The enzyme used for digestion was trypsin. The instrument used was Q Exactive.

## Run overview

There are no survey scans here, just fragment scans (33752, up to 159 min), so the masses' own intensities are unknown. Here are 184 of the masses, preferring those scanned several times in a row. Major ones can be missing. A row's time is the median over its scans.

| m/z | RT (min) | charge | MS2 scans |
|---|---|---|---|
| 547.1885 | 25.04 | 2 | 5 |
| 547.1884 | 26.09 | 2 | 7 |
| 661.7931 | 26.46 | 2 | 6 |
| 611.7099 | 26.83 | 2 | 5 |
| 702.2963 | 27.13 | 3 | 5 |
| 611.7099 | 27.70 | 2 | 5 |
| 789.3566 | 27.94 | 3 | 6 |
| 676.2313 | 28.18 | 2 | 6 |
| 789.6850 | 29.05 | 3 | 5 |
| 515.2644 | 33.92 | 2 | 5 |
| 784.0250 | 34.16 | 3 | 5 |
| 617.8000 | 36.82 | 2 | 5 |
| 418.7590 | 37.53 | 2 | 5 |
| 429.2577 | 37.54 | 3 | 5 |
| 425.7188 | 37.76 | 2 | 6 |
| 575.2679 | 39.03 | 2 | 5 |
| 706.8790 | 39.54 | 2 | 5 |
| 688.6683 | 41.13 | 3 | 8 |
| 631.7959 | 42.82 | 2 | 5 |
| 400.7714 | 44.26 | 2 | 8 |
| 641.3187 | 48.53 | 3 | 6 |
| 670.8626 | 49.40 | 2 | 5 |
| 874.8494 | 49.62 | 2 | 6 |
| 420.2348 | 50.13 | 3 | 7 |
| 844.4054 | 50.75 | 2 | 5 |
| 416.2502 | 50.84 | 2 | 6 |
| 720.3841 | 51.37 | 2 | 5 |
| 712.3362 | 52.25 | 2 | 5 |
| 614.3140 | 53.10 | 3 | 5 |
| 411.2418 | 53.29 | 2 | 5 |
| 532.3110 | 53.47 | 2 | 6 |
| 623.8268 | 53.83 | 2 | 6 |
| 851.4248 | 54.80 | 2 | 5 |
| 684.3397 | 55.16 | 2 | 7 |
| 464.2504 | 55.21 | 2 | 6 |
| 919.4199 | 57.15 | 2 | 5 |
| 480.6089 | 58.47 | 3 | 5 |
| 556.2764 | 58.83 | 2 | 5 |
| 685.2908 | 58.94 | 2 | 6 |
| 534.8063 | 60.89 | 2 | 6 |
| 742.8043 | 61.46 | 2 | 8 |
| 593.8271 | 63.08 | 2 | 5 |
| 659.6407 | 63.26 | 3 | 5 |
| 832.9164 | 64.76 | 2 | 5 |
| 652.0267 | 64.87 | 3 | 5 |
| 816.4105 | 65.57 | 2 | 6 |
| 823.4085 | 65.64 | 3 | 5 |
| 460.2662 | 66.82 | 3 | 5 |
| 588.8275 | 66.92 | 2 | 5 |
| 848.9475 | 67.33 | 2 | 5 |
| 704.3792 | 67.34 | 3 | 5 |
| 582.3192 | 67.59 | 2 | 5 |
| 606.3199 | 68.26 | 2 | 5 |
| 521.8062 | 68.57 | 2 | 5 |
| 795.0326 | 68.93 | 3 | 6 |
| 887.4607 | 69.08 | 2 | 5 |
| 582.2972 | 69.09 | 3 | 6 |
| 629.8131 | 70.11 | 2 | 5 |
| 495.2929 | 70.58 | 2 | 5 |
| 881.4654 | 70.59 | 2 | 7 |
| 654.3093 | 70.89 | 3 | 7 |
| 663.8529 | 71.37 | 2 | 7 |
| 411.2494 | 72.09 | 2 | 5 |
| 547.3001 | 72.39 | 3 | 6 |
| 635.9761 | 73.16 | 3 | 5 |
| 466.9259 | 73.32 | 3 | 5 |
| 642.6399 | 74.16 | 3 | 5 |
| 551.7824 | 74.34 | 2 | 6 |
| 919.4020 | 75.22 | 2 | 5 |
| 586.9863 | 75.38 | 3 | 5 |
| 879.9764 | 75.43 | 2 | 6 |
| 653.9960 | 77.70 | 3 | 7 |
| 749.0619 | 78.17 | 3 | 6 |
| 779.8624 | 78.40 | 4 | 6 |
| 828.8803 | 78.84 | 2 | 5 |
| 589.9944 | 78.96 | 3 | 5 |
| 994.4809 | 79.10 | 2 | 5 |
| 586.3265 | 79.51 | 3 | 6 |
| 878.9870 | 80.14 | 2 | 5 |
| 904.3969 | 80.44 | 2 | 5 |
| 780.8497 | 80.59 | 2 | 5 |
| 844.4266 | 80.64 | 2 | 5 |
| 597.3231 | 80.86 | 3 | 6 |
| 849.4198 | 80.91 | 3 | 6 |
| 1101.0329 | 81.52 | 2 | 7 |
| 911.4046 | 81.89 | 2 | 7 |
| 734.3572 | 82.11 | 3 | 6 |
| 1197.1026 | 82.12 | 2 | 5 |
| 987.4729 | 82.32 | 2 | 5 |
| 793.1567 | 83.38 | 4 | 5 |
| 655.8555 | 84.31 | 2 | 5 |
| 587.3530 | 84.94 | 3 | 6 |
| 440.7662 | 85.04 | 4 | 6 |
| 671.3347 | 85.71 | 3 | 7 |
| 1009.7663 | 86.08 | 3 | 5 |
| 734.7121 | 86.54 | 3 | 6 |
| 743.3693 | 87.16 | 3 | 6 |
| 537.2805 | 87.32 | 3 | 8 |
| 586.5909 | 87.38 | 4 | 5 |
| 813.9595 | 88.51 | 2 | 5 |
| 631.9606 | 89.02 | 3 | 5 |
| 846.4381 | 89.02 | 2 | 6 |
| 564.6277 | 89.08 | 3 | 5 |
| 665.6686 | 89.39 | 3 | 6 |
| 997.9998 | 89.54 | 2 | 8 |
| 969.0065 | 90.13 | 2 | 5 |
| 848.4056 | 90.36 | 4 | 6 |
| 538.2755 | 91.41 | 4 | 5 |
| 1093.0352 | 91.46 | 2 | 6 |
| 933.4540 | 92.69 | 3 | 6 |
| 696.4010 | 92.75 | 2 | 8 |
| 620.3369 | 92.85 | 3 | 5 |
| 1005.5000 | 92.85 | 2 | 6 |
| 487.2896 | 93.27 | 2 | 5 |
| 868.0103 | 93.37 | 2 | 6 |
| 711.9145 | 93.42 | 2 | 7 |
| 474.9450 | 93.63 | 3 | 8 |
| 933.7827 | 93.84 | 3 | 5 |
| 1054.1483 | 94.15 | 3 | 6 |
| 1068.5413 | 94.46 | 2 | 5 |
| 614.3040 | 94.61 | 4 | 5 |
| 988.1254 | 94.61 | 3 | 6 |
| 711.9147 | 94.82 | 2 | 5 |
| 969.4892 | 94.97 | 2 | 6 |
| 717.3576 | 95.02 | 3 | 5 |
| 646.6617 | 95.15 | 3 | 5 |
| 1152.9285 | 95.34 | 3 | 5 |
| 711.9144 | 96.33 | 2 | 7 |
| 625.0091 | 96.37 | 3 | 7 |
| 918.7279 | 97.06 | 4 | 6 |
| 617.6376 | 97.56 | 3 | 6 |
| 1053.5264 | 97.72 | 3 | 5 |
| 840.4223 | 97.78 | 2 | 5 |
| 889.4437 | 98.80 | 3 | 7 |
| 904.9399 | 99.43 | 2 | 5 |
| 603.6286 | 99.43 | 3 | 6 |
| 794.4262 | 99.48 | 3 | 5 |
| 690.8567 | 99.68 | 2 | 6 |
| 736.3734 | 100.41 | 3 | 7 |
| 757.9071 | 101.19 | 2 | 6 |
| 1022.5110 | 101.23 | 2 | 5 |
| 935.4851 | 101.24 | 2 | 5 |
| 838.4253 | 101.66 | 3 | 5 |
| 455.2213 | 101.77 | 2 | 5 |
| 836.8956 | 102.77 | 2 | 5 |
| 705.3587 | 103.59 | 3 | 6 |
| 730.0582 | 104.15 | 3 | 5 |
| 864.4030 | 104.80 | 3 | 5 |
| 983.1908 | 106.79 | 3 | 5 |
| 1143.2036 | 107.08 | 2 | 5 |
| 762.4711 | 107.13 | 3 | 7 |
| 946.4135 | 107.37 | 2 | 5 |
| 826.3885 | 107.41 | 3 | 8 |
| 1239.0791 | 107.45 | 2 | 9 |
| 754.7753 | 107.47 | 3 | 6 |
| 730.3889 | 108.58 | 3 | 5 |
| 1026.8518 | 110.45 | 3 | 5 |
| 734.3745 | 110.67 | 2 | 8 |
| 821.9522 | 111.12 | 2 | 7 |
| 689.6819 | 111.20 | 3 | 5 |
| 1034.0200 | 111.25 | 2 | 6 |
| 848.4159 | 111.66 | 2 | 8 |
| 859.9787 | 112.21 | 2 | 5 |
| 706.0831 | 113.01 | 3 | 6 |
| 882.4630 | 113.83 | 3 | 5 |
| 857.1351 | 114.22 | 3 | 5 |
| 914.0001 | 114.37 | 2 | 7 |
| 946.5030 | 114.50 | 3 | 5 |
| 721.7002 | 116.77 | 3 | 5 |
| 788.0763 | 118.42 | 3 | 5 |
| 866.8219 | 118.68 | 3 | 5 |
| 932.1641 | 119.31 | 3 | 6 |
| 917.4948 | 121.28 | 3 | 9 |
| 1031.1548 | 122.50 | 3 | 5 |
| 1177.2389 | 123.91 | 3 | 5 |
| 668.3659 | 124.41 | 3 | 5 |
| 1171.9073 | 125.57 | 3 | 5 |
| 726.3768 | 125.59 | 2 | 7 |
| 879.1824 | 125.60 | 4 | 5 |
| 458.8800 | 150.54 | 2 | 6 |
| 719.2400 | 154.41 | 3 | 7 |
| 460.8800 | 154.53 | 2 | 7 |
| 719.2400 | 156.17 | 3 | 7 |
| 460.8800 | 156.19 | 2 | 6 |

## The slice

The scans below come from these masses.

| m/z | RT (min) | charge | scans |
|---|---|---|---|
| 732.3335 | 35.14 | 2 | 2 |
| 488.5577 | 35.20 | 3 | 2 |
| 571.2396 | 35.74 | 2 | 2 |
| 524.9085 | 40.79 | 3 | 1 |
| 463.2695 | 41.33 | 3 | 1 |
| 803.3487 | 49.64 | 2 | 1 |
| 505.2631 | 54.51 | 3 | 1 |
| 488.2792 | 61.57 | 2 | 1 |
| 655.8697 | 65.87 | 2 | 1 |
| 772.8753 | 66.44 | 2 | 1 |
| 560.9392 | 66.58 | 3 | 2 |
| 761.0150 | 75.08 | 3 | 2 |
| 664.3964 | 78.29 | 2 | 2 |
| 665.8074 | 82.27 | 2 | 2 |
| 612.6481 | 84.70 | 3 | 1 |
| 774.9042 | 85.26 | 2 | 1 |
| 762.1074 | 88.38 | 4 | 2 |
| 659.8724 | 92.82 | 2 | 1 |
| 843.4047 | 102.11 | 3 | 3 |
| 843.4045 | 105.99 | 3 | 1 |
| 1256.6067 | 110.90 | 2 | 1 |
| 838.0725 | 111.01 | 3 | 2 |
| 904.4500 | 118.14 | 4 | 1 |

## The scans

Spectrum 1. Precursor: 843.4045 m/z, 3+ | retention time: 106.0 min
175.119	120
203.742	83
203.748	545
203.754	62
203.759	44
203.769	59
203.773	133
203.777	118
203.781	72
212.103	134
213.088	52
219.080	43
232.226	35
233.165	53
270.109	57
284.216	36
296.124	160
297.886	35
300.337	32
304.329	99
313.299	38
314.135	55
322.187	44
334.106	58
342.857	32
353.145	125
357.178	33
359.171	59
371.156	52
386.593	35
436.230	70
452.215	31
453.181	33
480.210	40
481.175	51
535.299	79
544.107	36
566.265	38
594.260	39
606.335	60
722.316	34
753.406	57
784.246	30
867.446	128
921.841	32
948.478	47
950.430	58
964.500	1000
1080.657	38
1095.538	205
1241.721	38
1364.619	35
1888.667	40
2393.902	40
Annotation: {"175.119": "y1 +R", "322.187": "y2 +F", "436.230": "y3 +N", "535.299": "y4 +V", "606.335": "y5 +A", "753.406": "y6 +F", "867.446": "y7 +N", "964.500": "y8 +P", "1095.538": "y9 +M", "219.080": "b2 +AM(+15.99)", "334.106": "b3 +D", "481.175": "b4 +F", "594.260": "b5 +L", "722.316": "b6 +Q", "950.430": "b8 +EV", "270.109": "b3-CH4SO", "453.181": "a4", "566.265": "a5", "212.103": "int(PN)", "213.088": "int(PD)", "296.124": "int(PDT-H2O)", "314.135": "int(PDT)", "357.178": "int(QEV)", "359.171": "int(PNF)", "371.156": "int(GPDT)"}
Top candidate: AM(+15.99)DFLQEVGPDTLMPNFAVNFR, probability 99%

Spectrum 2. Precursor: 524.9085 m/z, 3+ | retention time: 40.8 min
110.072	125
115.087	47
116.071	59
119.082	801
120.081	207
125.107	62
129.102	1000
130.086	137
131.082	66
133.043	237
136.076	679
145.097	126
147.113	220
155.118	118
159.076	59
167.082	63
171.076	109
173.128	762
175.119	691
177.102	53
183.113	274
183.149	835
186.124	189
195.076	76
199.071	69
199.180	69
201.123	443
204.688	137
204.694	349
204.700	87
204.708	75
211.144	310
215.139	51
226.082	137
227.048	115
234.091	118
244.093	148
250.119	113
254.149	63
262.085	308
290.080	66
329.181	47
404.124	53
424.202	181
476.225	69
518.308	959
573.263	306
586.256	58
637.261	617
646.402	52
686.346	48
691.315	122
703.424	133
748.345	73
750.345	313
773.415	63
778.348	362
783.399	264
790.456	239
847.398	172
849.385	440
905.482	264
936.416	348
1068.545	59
Annotation: {"175.119": "y1 +R", "518.308": "y4 +PFV", "646.402": "y5 +K", "703.424": "y6 +G", "790.456": "y7 +S", "905.482": "y8 +D", "1068.545": "y9 +Y", "262.085": "b2 +TC(+57.02)", "234.091": "a2", "404.124": "int(C(+57.02)EN)", "120.081": "immonium F", "133.043": "immonium C(cam)", "136.076": "immonium Y"}
Top candidate: TC(+57.02)ENYDSGKPFVR, probability 99%

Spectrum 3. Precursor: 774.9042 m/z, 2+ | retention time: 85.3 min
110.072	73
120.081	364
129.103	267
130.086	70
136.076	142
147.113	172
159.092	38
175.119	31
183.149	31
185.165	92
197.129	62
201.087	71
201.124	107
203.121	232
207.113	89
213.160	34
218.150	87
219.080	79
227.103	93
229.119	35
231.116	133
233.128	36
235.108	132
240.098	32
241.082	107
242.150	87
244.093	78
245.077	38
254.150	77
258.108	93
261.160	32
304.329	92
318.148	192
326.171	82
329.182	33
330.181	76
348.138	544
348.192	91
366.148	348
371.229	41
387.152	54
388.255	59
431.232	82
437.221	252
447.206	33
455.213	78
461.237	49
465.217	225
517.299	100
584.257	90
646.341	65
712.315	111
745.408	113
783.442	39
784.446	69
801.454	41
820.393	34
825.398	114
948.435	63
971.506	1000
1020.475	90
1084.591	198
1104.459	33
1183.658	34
Annotation: {"147.113": "y1 +K", "388.255": "y3 +QL", "517.299": "y4 +E", "646.341": "y5 +E", "745.408": "y6 +V", "971.506": "y8 +PE", "1084.591": "y9 +I", "1183.658": "y10 +V", "235.108": "b2 +FS", "366.148": "b3 +M", "465.217": "b4 +V", "129.103": "y1-H2O", "130.086": "y1-NH3", "371.229": "y3-NH3", "348.138": "b3-H2O", "447.206": "b4-H2O", "207.113": "a2", "437.221": "a4", "185.165": "int(VI-CO)", "201.124": "int(EV-CO)", "203.121": "int(MV-CO)", "213.160": "int(VI)", "219.080": "int(SM)", "227.103": "int(PE)", "229.119": "int(EV)", "231.116": "int(MV)", "240.098": "int(EQ-H2O)", "242.150": "int(QL)", "258.108": "int(EQ)", "318.148": "int(SMV)", "326.171": "int(PEV)", "387.152": "int(EEQ)", "431.232": "int(SMVI)", "455.213": "int(PEVE)", "584.257": "int(PEVEE)", "712.315": "int(PEVEEQ)", "120.081": "immonium F"}
Top candidate: FSMVIPEVEEQLK, probability 99%

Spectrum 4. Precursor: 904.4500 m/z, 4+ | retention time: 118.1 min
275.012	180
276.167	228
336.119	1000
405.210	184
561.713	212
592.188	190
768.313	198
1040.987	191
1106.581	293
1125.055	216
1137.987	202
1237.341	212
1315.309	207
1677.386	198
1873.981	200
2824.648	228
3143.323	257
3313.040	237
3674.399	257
Annotation: {"276.167": "y2 +TR", "405.210": "y3 +E", "1106.581": "y9", "336.119": "b3 +GYD"}
Top candidate: GYDALLNIVLDNTTEYLRDPDDPFKLTDETR via the M+2 peak, probability 60%

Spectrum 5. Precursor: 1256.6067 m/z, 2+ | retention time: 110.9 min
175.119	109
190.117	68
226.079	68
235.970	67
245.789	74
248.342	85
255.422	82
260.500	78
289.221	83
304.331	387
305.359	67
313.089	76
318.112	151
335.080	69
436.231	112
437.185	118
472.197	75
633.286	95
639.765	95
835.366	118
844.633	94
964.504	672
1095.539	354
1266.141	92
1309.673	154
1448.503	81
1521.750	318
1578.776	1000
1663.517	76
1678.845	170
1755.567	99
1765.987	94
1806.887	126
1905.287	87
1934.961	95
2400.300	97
Against scan 1, the neutral mass is about 15.99 Da lighter. Shared peaks include scan 1's y1, y3, y8 and y9. Moved by the same mass: that scan's b3 to 318.112.
Annotation: {"175.119": "y1 +R", "436.231": "y3 +NF", "964.504": "y8", "1095.539": "y9 +M", "1309.673": "y11 +TL", "1521.750": "y13 +PD", "1578.776": "y14 +G", "1806.887": "y16 +EV", "1934.961": "y17 +Q", "318.112": "b3 +AMD", "835.366": "b7"}
Top candidate: AMDFLQEVGPDTLMPNFAVNFR, probability 99%

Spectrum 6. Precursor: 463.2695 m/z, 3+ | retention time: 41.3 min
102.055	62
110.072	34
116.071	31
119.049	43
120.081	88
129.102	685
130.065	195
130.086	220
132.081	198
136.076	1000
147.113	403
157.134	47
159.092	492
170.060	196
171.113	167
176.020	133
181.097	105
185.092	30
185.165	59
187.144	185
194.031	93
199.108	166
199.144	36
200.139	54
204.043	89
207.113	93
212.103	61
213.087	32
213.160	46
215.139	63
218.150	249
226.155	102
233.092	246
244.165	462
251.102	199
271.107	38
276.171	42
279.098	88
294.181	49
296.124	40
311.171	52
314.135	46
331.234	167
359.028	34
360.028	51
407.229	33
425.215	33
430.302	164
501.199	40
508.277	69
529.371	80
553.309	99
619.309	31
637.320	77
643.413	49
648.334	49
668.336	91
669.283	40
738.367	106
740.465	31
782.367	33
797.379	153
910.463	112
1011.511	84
Annotation: {"147.113": "y1 +K", "218.150": "y2 +A", "331.234": "y3 +I", "430.302": "y4 +V", "529.371": "y5 +V", "643.413": "y6 +N", "740.465": "y7 +P", "276.171": "b2 +KF", "648.334": "b5 +KDE", "129.102": "y1-H2O", "130.086": "y1-NH3", "200.139": "y2-H2O", "102.055": "immonium E", "120.081": "immonium F"}
Top candidate: KFKDEPNVVIAK, probability 99%

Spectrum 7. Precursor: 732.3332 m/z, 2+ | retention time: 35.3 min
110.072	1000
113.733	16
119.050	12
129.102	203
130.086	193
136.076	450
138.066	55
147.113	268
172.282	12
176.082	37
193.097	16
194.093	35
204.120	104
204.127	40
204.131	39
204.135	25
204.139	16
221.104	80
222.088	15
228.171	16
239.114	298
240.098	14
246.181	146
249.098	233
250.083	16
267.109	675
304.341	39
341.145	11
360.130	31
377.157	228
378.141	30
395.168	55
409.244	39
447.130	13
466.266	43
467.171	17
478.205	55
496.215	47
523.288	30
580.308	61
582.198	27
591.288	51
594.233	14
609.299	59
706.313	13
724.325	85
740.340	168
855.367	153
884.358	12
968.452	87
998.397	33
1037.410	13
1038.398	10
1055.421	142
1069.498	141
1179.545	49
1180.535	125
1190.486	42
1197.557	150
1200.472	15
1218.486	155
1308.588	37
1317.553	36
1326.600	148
Annotation: {"147.113": "y1 +K", "246.181": "y2 +V", "409.244": "y3 +Y", "466.266": "y4 +G", "523.288": "y5 +G", "580.308": "y6 +G", "740.340": "y7 +C(+57.02)", "855.367": "y8 +D", "968.452": "y9 +I", "1069.498": "y10 +T", "1197.557": "y11 +Q", "1326.600": "y12 +E", "267.109": "b2 +HE", "395.168": "b3 +Q", "496.215": "b4 +T", "609.299": "b5 +I", "724.325": "b6 +D", "884.358": "b7 +C(+57.02)", "998.397": "b9 +GG", "1055.421": "b10 +G", "1218.486": "b11 +Y", "1317.553": "b12 +V", "129.102": "y1-H2O", "130.086": "y1-NH3", "228.171": "y2-H2O", "1179.545": "y11-H2O", "1180.535": "y11-NH3", "1308.588": "y12-H2O", "249.098": "b2-H2O", "377.157": "b3-H2O", "378.141": "b3-NH3", "478.205": "b4-H2O", "591.288": "b5-H2O", "706.313": "b6-H2O", "1037.410": "b10-H2O", "1038.398": "b10-NH3", "1200.472": "b11-H2O", "239.114": "a2", "1190.486": "a11", "110.072": "immonium H", "136.076": "immonium Y"}
Top candidate: HEQTIDC(+57.02)GGGYVK, probability 99%

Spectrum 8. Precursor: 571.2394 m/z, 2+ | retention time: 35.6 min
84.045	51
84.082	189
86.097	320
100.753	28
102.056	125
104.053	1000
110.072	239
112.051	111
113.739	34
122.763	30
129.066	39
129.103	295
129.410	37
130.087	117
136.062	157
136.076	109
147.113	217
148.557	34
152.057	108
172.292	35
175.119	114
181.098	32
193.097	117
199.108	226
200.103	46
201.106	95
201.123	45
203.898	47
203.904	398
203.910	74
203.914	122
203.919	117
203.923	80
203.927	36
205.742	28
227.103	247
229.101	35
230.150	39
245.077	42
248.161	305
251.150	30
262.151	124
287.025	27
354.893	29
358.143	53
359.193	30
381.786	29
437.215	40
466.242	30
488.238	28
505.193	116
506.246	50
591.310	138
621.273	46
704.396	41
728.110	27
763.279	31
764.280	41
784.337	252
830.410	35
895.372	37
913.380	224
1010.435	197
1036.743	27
Annotation: {"147.113": "y1 +K", "248.161": "y2 +T", "506.246": "y4 +EE", "621.273": "y5 +D", "784.337": "y6 +Y", "913.380": "y7 +E", "1010.435": "y8 +P", "229.101": "b2 +MP", "358.143": "b3 +E", "129.103": "y1-H2O", "130.087": "y1-NH3", "230.150": "y2-H2O", "359.193": "y3-H2O", "488.238": "y4-H2O", "895.372": "y7-H2O", "201.106": "a2", "505.193": "int(PEYD)", "763.279": "int(PEYDEE)", "84.045": "immonium E-H2O", "84.082": "immonium K-NH3", "102.056": "immonium E", "104.053": "immonium M", "136.076": "immonium Y"}
Top candidate: MPEYDEETK, probability 99%

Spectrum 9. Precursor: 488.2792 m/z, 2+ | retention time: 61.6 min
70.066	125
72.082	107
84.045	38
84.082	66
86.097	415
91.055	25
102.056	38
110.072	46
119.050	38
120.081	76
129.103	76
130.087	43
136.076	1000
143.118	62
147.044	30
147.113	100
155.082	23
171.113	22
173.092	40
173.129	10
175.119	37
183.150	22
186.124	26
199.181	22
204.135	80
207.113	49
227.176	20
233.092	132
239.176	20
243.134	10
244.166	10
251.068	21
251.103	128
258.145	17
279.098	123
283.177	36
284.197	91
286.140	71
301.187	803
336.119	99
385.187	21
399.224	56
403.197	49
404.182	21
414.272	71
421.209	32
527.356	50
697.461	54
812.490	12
Annotation: {"147.113": "y1 +K", "204.135": "y2 +G", "301.187": "y3 +P", "414.272": "y4 +L", "527.356": "y5 +L", "697.461": "y7 +GI", "812.490": "y8 +D", "279.098": "b2 +YD", "336.119": "b3 +G", "129.103": "y1-H2O", "130.087": "y1-NH3", "186.124": "y2-H2O", "283.177": "y3-H2O", "251.103": "a2", "143.118": "int(GI-CO)", "155.082": "int(PG)", "171.113": "int(GI)", "199.181": "int(IL-CO)", "227.176": "int(IL)", "284.197": "int(GIL)", "286.140": "int(DGI)", "399.224": "int(DGIL)", "70.066": "immonium P", "84.082": "immonium K-NH3", "86.097": "immonium L/I", "136.076": "immonium Y"}
Top candidate: YDGILLPGK, probability 99%

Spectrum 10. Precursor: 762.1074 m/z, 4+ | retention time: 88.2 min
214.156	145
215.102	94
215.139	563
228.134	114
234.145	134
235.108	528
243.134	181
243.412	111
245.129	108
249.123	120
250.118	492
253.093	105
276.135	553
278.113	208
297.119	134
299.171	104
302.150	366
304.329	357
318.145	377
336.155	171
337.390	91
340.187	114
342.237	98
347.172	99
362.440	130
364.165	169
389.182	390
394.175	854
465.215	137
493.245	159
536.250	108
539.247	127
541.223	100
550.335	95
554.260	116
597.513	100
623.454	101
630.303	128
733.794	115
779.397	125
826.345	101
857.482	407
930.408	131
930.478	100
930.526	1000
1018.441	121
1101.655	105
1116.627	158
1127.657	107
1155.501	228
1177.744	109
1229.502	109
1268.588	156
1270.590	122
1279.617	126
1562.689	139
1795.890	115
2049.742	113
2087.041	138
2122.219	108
Annotation: {"234.145": "y2 +SK", "394.175": "y3 +C(+57.02)", "493.245": "y4 +V", "630.303": "y5 +H", "1018.441": "y8 +C(+57.02)EV", "1155.501": "y9 +H", "1268.588": "y10 +L", "1562.689": "y12 +MY", "235.108": "b2 +FS", "554.260": "b5 +FTA", "364.165": "b3-H2O", "465.215": "b4-H2O", "536.250": "b5-H2O", "299.171": "int(AQV)", "318.145": "int(SFT-H2O)", "336.155": "int(SFT)", "347.172": "int(AFQ)"}
Top candidate: FSFTAFQIENAQVMYLHC(+57.02)EVHVC(+57.02)SK, probability 90%

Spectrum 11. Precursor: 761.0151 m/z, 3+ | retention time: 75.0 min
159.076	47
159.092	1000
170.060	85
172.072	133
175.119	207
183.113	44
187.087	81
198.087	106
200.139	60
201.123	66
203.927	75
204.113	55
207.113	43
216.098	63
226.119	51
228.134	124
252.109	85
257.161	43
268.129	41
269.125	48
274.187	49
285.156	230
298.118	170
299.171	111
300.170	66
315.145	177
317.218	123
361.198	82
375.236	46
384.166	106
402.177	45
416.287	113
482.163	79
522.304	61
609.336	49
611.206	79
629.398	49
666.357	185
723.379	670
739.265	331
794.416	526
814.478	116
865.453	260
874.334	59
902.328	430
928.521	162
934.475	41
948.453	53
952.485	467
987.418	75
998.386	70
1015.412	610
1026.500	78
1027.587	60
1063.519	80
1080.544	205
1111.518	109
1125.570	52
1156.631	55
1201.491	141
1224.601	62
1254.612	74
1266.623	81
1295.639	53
Annotation: {"175.119": "y1 +R", "274.187": "y2 +V", "375.236": "y3 +T", "522.304": "y4 +F", "609.336": "y5 +S", "666.357": "y6 +G", "723.379": "y7 +G", "794.416": "y8 +A", "865.453": "y9 +A", "952.485": "y10 +S", "1080.544": "y11 +Q", "1266.623": "y12 +W", "252.109": "b2 +HN", "482.163": "b4 +DD", "611.206": "b5 +E", "739.265": "b6 +Q", "902.328": "b7 +Y", "1015.412": "b8 +L", "1201.491": "b9 +W", "257.161": "y2-NH3", "934.475": "y10-H2O", "1063.519": "y11-NH3", "998.386": "b8-NH3", "874.334": "a7", "987.418": "a8", "159.076": "int(SA)", "183.113": "int(TV-H2O)", "198.087": "int(QS-H2O)", "201.123": "int(TV)", "216.098": "int(QS)", "300.170": "int(LW)", "315.145": "int(WQ)", "384.166": "int(WQS-H2O)", "402.177": "int(WQS)", "159.092": "immonium W"}
Top candidate: HNDDEQYLWQSAAGGSFTVR, probability 99%

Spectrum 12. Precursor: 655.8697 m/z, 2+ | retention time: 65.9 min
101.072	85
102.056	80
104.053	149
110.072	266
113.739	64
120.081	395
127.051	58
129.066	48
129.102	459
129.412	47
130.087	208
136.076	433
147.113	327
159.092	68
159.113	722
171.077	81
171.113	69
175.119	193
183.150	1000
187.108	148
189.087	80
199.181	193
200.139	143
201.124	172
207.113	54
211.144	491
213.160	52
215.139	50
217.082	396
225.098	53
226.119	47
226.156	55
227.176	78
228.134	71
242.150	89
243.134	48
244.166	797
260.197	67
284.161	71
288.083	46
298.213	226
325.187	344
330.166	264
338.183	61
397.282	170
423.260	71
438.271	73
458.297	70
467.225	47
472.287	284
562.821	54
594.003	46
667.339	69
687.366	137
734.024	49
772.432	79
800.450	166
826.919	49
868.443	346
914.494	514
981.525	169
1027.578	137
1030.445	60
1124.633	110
Annotation: {"147.113": "y1 +K", "244.166": "y2 +P", "458.297": "y4 +TL", "687.366": "y6 +ND", "800.450": "y7 +I", "914.494": "y8 +N", "1027.578": "y9 +L", "1124.633": "y10 +P", "562.821": "y10 2+", "187.108": "b2 +SV", "284.161": "b3 +P", "129.102": "y1-H2O", "130.087": "y1-NH3", "226.156": "y2-H2O", "159.113": "a2", "325.187": "int(PLN)", "330.166": "int(DTL)", "438.271": "int(PLNI)", "667.339": "int(PLNIND)"}
Top candidate: SVPLNINDTLPK, probability 99%

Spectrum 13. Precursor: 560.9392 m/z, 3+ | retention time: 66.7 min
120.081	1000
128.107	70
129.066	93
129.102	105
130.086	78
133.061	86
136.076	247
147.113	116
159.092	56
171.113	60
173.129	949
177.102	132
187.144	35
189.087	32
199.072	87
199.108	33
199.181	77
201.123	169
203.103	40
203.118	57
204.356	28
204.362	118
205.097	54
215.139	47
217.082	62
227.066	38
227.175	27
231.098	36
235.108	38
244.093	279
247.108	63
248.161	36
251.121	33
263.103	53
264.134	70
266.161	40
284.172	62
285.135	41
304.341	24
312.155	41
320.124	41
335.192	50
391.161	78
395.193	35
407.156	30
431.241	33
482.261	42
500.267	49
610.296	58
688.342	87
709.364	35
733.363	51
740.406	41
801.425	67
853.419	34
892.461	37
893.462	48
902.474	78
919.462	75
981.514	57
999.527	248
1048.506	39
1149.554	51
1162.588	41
Annotation: {"147.113": "y1 +K", "284.172": "y2 +H", "431.241": "y3 +F", "688.342": "y5 +EQ", "801.425": "y6 +L", "902.474": "y7 +T", "999.527": "y8 +P", "500.267": "y8 2+", "1162.588": "y9 +Y", "129.066": "b2 +AG", "391.161": "b4 +FD", "129.102": "y1-H2O", "130.086": "y1-NH3", "266.161": "y2-H2O", "981.514": "y8-H2O", "320.124": "int(GFD)", "407.156": "int(DQY)", "120.081": "immonium F", "136.076": "immonium Y"}
Top candidate: AGFDQYPTLEQFHK, probability 98%

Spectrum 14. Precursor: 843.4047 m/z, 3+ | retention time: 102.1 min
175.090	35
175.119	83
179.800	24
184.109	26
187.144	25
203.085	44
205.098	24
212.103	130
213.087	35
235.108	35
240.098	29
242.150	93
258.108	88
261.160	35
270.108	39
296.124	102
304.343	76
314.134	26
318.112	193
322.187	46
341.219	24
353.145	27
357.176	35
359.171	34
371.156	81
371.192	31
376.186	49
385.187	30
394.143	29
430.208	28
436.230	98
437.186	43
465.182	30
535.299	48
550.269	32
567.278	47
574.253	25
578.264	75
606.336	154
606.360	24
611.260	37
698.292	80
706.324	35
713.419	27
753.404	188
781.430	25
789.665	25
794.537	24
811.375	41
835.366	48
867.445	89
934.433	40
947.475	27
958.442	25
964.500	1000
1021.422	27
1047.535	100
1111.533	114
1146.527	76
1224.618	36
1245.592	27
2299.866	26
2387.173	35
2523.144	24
Same precursor as scan 1, but 4 min earlier. A modification may sit on another residue here, which would move the fragments between the two sites. Recurring here: scan 1's y1, y2, y3, y4, y5, y6, y7 and y8.
Annotation: {"175.119": "y1 +R", "322.187": "y2 +F", "436.230": "y3 +N", "535.299": "y4 +V", "606.336": "y5 +A", "753.404": "y6 +F", "867.445": "y7 +N", "964.500": "y8 +P", "1111.533": "y9 +M(+15.99)", "1224.618": "y10 +L", "203.085": "b2 +AM", "318.112": "b3 +D", "465.182": "b4 +F", "578.264": "b5 +L", "706.324": "b6 +Q", "835.366": "b7 +E", "934.433": "b8 +V", "947.475": "y8-NH3", "1047.535": "y9-CH4SO", "175.090": "a2", "437.186": "a4", "550.269": "a5", "184.109": "int(PN-CO)", "212.103": "int(PN)", "213.087": "int(PD)", "240.098": "int(QE-H2O)", "242.150": "int(LQ)", "258.108": "int(QE)", "261.160": "int(FL)", "270.108": "int(GPD)", "296.124": "int(PDT-H2O)", "314.134": "int(PDT)", "357.176": "int(QEV)", "359.171": "int(PNF)", "371.156": "int(GPDT)", "371.192": "int(LQE)", "376.186": "int(DFL)", "394.143": "int(MDF)", "430.208": "int(PNFA)", "574.253": "int(PDTLM(+15.99))"}
Top candidate: AMDFLQEVGPDTLM(+15.99)PNFAVNFR, probability 99%

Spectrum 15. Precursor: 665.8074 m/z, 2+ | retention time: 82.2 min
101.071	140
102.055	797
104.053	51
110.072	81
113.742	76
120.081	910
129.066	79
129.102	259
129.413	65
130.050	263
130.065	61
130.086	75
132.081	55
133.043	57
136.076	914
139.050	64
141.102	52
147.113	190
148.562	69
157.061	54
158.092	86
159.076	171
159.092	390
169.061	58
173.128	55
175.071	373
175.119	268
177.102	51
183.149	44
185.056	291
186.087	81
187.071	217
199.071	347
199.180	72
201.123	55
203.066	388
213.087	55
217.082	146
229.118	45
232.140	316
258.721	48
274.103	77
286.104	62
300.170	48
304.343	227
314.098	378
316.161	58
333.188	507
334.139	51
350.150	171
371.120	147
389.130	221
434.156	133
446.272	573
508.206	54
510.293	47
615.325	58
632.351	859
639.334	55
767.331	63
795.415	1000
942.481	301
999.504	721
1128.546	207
Annotation: {"175.119": "y1 +R", "232.140": "y2 +G", "333.188": "y3 +T", "446.272": "y4 +I", "632.351": "y5 +W", "795.415": "y6 +Y", "942.481": "y7 +F", "999.504": "y8 +G", "1128.546": "y9 +E", "203.066": "b2 +DS", "389.130": "b4 +EG", "158.092": "y1-NH3", "316.161": "y3-NH3", "615.325": "y5-NH3", "185.056": "b2-H2O", "314.098": "b3-H2O", "371.120": "b4-H2O", "175.071": "a2", "159.076": "int(TG)", "169.061": "int(EG-H2O)", "187.071": "int(EG)", "199.071": "int(SE-H2O)", "217.082": "int(SE)", "274.103": "int(SEG)", "300.170": "int(WI)", "334.139": "int(EGF)", "350.150": "int(YW)", "102.055": "immonium E", "120.081": "immonium F", "136.076": "immonium Y", "159.092": "immonium W"}
Top candidate: DSEGFYWITGR, probability 99%

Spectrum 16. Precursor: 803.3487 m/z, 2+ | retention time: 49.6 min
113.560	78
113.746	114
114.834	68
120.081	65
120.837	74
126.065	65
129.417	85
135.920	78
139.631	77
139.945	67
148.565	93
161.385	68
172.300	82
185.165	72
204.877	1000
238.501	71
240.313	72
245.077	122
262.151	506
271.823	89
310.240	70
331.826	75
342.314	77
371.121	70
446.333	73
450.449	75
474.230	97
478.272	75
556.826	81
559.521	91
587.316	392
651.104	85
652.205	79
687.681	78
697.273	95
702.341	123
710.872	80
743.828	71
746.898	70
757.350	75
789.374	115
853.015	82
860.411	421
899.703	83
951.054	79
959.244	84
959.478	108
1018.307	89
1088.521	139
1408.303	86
Annotation: {"262.151": "y2 +SR", "474.230": "y4 +PD", "587.316": "y5 +L", "702.341": "y6 +D", "789.374": "y7 +S", "860.411": "y8 +A", "959.478": "y9 +V", "1088.521": "y10 +E", "371.121": "b4-H2O"}
Top candidate: GSDEEEVASDLPDSR, probability 99%

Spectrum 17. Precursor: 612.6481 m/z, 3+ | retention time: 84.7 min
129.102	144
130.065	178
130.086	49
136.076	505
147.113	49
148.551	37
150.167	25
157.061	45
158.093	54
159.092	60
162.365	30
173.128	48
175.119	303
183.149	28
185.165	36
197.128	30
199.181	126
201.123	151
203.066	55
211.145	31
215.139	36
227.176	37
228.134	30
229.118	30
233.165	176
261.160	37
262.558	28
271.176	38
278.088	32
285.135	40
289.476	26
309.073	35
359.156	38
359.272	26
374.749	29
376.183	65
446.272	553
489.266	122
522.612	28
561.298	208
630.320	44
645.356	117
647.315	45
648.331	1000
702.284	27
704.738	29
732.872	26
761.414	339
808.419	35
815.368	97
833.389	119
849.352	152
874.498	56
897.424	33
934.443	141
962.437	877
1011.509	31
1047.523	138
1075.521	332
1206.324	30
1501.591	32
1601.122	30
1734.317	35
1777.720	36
Annotation: {"175.119": "y1 +R", "446.272": "y4 +GTL", "561.298": "y5 +D", "648.331": "y6 +S", "761.414": "y7 +L", "874.498": "y8 +L", "261.160": "b2 +IF", "376.183": "b3 +D", "647.315": "b5 +RD", "833.389": "b6 +W", "962.437": "b7 +E", "1075.521": "b8 +L", "158.093": "y1-NH3", "271.176": "y2-NH3", "630.320": "y6-H2O", "233.165": "a2", "934.443": "a7", "1047.523": "a8", "173.128": "int(LS-CO)", "197.128": "int(TL-H2O)", "199.181": "int(LL-CO)", "201.123": "int(LS)", "203.066": "int(SD)", "215.139": "int(TL)", "227.176": "int(LL)", "159.092": "immonium W"}
Top candidate: IFDRDWELLSDGTLR, probability 99%

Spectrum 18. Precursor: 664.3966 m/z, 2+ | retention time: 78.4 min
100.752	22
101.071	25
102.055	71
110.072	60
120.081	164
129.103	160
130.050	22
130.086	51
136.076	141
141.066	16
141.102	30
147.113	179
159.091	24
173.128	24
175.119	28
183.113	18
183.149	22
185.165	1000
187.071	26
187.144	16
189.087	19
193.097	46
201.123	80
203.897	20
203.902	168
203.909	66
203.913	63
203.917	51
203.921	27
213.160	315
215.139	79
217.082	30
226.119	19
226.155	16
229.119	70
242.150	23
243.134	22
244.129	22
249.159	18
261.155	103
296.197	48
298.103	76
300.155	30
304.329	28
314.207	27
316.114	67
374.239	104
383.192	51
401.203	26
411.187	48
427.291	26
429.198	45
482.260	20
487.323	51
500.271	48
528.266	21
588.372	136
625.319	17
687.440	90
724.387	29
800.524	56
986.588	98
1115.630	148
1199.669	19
Annotation: {"147.113": "y1 +K", "261.155": "y2 +N", "374.239": "y3 +L", "487.323": "y4 +I", "588.372": "y5 +T", "687.440": "y6 +V", "800.524": "y7 +I", "986.588": "y9 +GE", "1115.630": "y10 +E", "213.160": "b2 +LV", "528.266": "b5 +EGE", "129.103": "y1-H2O", "130.086": "y1-NH3", "244.129": "y2-NH3", "185.165": "a2", "314.207": "a3", "500.271": "a5", "173.128": "int(VT-CO)", "183.113": "int(VT-H2O)", "187.071": "int(EG)", "187.144": "int(TI-CO)", "201.123": "int(VT)", "215.139": "int(TI)", "229.119": "int(VE)", "243.134": "int(EI)", "298.103": "int(EGE-H2O)", "300.155": "int(GEI)", "316.114": "int(EGE)", "427.291": "int(IVTI)", "429.198": "int(EGEI)", "102.055": "immonium E"}
Top candidate: LVEGEIVTILNK, probability 99%

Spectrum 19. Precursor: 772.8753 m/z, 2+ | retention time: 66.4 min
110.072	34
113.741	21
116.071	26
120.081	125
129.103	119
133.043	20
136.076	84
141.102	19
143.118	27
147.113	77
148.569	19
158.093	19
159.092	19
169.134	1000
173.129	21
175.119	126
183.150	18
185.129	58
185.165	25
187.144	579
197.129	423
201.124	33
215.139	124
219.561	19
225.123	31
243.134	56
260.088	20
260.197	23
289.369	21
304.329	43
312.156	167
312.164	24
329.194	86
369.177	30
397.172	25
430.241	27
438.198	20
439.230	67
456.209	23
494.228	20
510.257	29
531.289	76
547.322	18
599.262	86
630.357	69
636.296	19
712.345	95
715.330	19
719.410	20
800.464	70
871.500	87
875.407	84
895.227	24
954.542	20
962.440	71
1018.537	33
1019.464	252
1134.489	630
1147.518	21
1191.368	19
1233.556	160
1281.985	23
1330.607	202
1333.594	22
Annotation: {"175.119": "y1 +R", "439.230": "y3 +YT", "599.262": "y4 +C(+57.02)", "712.345": "y5 +L", "875.407": "y6 +Y", "962.440": "y7 +S", "1019.464": "y8 +G", "1134.489": "y9 +D", "1233.556": "y10 +V", "1330.607": "y11 +P", "215.139": "b2 +TI", "158.093": "y1-NH3", "197.129": "b2-H2O", "187.144": "a2", "260.088": "int(DGS)", "312.156": "int(PVD)", "369.177": "int(PVDG)", "456.209": "int(PVDGS)", "133.043": "immonium C(cam)", "136.076": "immonium Y"}
Top candidate: TIPVDGSYLC(+57.02)YTR, probability 99%

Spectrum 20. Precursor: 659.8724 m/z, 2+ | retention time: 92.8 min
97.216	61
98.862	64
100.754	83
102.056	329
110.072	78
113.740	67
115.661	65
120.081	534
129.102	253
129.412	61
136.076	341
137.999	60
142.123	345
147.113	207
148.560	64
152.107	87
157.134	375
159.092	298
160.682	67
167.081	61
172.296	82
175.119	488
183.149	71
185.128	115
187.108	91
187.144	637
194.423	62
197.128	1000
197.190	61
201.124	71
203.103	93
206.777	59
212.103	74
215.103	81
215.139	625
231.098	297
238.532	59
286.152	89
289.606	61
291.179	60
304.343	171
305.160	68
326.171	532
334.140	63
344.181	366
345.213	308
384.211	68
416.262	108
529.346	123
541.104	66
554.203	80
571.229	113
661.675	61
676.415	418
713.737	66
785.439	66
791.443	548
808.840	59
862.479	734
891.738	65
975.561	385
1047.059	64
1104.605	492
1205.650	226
Annotation: {"175.119": "y1 +R", "416.262": "y3 +LQ", "529.346": "y4 +L", "676.415": "y5 +F", "791.443": "y6 +D", "862.479": "y7 +A", "975.561": "y8 +L", "1104.605": "y9 +E", "1205.650": "y10 +T", "215.139": "b2 +LT", "344.181": "b3 +E", "286.152": "y2-NH3", "197.128": "b2-H2O", "326.171": "b3-H2O", "187.144": "a2", "157.134": "int(LA-CO)", "185.128": "int(LA)", "203.103": "int(TE-CO)", "231.098": "int(TE)", "334.140": "int(ADF)", "102.056": "immonium E", "120.081": "immonium F"}
Top candidate: LTELADFLLQR, probability 99%

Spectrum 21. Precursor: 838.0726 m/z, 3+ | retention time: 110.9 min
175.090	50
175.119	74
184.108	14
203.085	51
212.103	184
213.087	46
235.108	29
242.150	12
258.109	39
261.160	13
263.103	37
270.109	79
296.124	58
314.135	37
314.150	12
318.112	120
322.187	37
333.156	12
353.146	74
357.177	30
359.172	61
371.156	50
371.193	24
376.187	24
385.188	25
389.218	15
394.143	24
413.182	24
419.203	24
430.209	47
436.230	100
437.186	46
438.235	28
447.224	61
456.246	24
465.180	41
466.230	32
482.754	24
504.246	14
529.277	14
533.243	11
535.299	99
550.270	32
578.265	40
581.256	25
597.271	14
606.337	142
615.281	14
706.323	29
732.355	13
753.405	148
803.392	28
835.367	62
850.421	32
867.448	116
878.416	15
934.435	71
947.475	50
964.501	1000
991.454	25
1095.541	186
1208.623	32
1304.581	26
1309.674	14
Same neutral mass as scan 5, at another charge and at about the same time. Shared peaks include that scan's b3, b7, y1, y3, y8, y9 and y11.
Annotation: {"175.119": "y1 +R", "322.187": "y2 +F", "436.230": "y3 +N", "535.299": "y4 +V", "606.337": "y5 +A", "753.405": "y6 +F", "867.448": "y7 +N", "964.501": "y8 +P", "482.754": "y8 2+", "1095.541": "y9 +M", "1208.623": "y10 +L", "1309.674": "y11 +T", "203.085": "b2 +AM", "318.112": "b3 +D", "465.180": "b4 +F", "578.265": "b5 +L", "706.323": "b6 +Q", "835.367": "b7 +E", "934.435": "b8 +V", "991.454": "b9 +G", "1304.581": "b12 +PDT", "419.203": "y3-NH3", "850.421": "y7-NH3", "947.475": "y8-NH3", "175.090": "a2", "437.186": "a4", "550.270": "a5", "184.108": "int(PN-CO)", "212.103": "int(PN)", "213.087": "int(PD)", "235.108": "int(DF-CO)", "242.150": "int(LQ)", "258.109": "int(QE)", "261.160": "int(FL)", "263.103": "int(DF)", "270.109": "int(GPD)", "296.124": "int(PDT-H2O)", "314.135": "int(PDT)", "333.156": "int(NFA)", "357.177": "int(QEV)", "359.172": "int(PNF)", "371.156": "int(GPDT)", "371.193": "int(LQE)", "376.187": "int(DFL)", "389.218": "int(FLQ)", "394.143": "int(MDF)", "430.209": "int(PNFA)", "504.246": "int(DFLQ)", "529.277": "int(PNFAV)"}
Top candidate: AMDFLQEVGPDTLMPNFAVNFR, probability 99%

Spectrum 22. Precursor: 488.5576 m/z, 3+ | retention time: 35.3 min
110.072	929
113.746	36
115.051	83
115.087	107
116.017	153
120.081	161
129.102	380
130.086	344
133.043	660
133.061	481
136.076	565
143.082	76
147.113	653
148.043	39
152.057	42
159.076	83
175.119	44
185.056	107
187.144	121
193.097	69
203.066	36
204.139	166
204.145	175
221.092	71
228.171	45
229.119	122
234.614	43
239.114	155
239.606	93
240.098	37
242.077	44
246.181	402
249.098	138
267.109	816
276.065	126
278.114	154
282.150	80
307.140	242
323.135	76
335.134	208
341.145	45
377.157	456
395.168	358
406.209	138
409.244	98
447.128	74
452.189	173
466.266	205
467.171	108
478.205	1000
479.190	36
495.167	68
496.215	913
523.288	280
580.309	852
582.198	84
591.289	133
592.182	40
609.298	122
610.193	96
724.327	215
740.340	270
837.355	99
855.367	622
The same neutral mass as scan 7, at another charge and at about the same time. Recurring here: that scan's y1, y2, y3, y4, y5, y6, y7 and y8.
Annotation: {"147.113": "y1 +K", "246.181": "y2 +V", "409.244": "y3 +Y", "466.266": "y4 +G", "523.288": "y5 +G", "580.309": "y6 +G", "740.340": "y7 +C(+57.02)", "855.367": "y8 +D", "267.109": "b2 +HE", "395.168": "b3 +Q", "496.215": "b4 +T", "609.298": "b5 +I", "724.327": "b6 +D", "129.102": "y1-H2O", "130.086": "y1-NH3", "228.171": "y2-H2O", "837.355": "y8-H2O", "249.098": "b2-H2O", "377.157": "b3-H2O", "478.205": "b4-H2O", "479.190": "b4-NH3", "239.606": "b4-H2O 2+", "240.098": "b4-NH3 2+", "591.289": "b5-H2O", "239.114": "a2", "115.051": "int(GG)", "193.097": "int(GY-CO)", "221.092": "int(GY)", "229.119": "int(ID)", "276.065": "int(DC(+57.02))", "278.114": "int(GGY)", "335.134": "int(GGGY)", "110.072": "immonium H", "133.043": "immonium C(cam)", "136.076": "immonium Y"}
Top candidate: HEQTIDC(+57.02)GGGYVK, probability 99%

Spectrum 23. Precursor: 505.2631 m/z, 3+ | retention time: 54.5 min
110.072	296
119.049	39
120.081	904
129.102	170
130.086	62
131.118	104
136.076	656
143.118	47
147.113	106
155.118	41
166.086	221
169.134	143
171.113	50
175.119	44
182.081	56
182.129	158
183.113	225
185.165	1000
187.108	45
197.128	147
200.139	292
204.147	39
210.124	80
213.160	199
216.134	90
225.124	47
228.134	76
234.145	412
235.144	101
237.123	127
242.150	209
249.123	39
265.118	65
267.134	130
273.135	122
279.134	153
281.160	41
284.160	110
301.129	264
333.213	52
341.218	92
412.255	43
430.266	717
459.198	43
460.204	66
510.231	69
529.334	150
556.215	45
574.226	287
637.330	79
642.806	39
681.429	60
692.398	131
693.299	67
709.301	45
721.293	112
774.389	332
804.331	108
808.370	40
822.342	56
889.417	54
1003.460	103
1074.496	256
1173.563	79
Annotation: {"166.086": "y1 +F", "267.134": "y2 +T", "637.330": "y5 +RDV", "774.389": "y6 +H", "889.417": "y7 +D", "1003.460": "y8 +N", "1074.496": "y9 +A", "1173.563": "y10 +V", "213.160": "b2 +VL", "341.218": "b3 +Q", "249.123": "y2-H2O", "642.806": "y11-NH3 2+", "185.165": "a2", "412.255": "int(LQVA)", "110.072": "immonium H", "120.081": "immonium F"}
Top candidate: VLQVANDHRDVTF, probability 99%

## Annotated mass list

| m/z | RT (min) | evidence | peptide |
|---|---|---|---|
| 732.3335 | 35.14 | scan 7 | HEQTIDC(+57.02)GGGYVK |
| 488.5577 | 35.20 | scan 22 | HEQTIDC(+57.02)GGGYVK |
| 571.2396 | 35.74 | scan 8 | MPEYDEETK |
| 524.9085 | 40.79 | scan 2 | TC(+57.02)ENYDSGKPFVR |
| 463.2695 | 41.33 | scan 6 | KFKDEPNVVIAK |
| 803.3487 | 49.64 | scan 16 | GSDEEEVASDLPDSR |
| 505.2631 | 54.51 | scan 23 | VLQVANDHRDVTF |
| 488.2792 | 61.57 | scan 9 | YDGILLPGK |
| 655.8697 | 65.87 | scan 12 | SVPLNINDTLPK |
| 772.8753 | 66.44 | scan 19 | TIPVDGSYLC(+57.02)YTR |
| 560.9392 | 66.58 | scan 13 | AGFDQYPTLEQFHK |
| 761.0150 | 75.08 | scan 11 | HNDDEQYLWQSAAGGSFTVR |
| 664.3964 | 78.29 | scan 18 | LVEGEIVTILNK |
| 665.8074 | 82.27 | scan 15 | DSEGFYWITGR |
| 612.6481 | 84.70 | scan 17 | IFDRDWELLSDGTLR |
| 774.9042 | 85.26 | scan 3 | FSMVIPEVEEQLK |
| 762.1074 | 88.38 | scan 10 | FSFTAFQIENAQVMYLHC(+57.02)EVHVC(+57.02)SK |
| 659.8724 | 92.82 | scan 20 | LTELADFLLQR |
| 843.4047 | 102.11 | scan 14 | AMDFLQEVGPDTLM(+15.99)PNFAVNFR |
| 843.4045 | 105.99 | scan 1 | AM(+15.99)DFLQEVGPDTLMPNFAVNFR |
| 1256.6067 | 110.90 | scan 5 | AMDFLQEVGPDTLMPNFAVNFR |
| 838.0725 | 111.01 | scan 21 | AMDFLQEVGPDTLMPNFAVNFR |
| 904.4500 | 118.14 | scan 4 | GYDALLNIVLDNTTEYLRDPDDPFKLTDETR via the M+2 peak (uncertain) |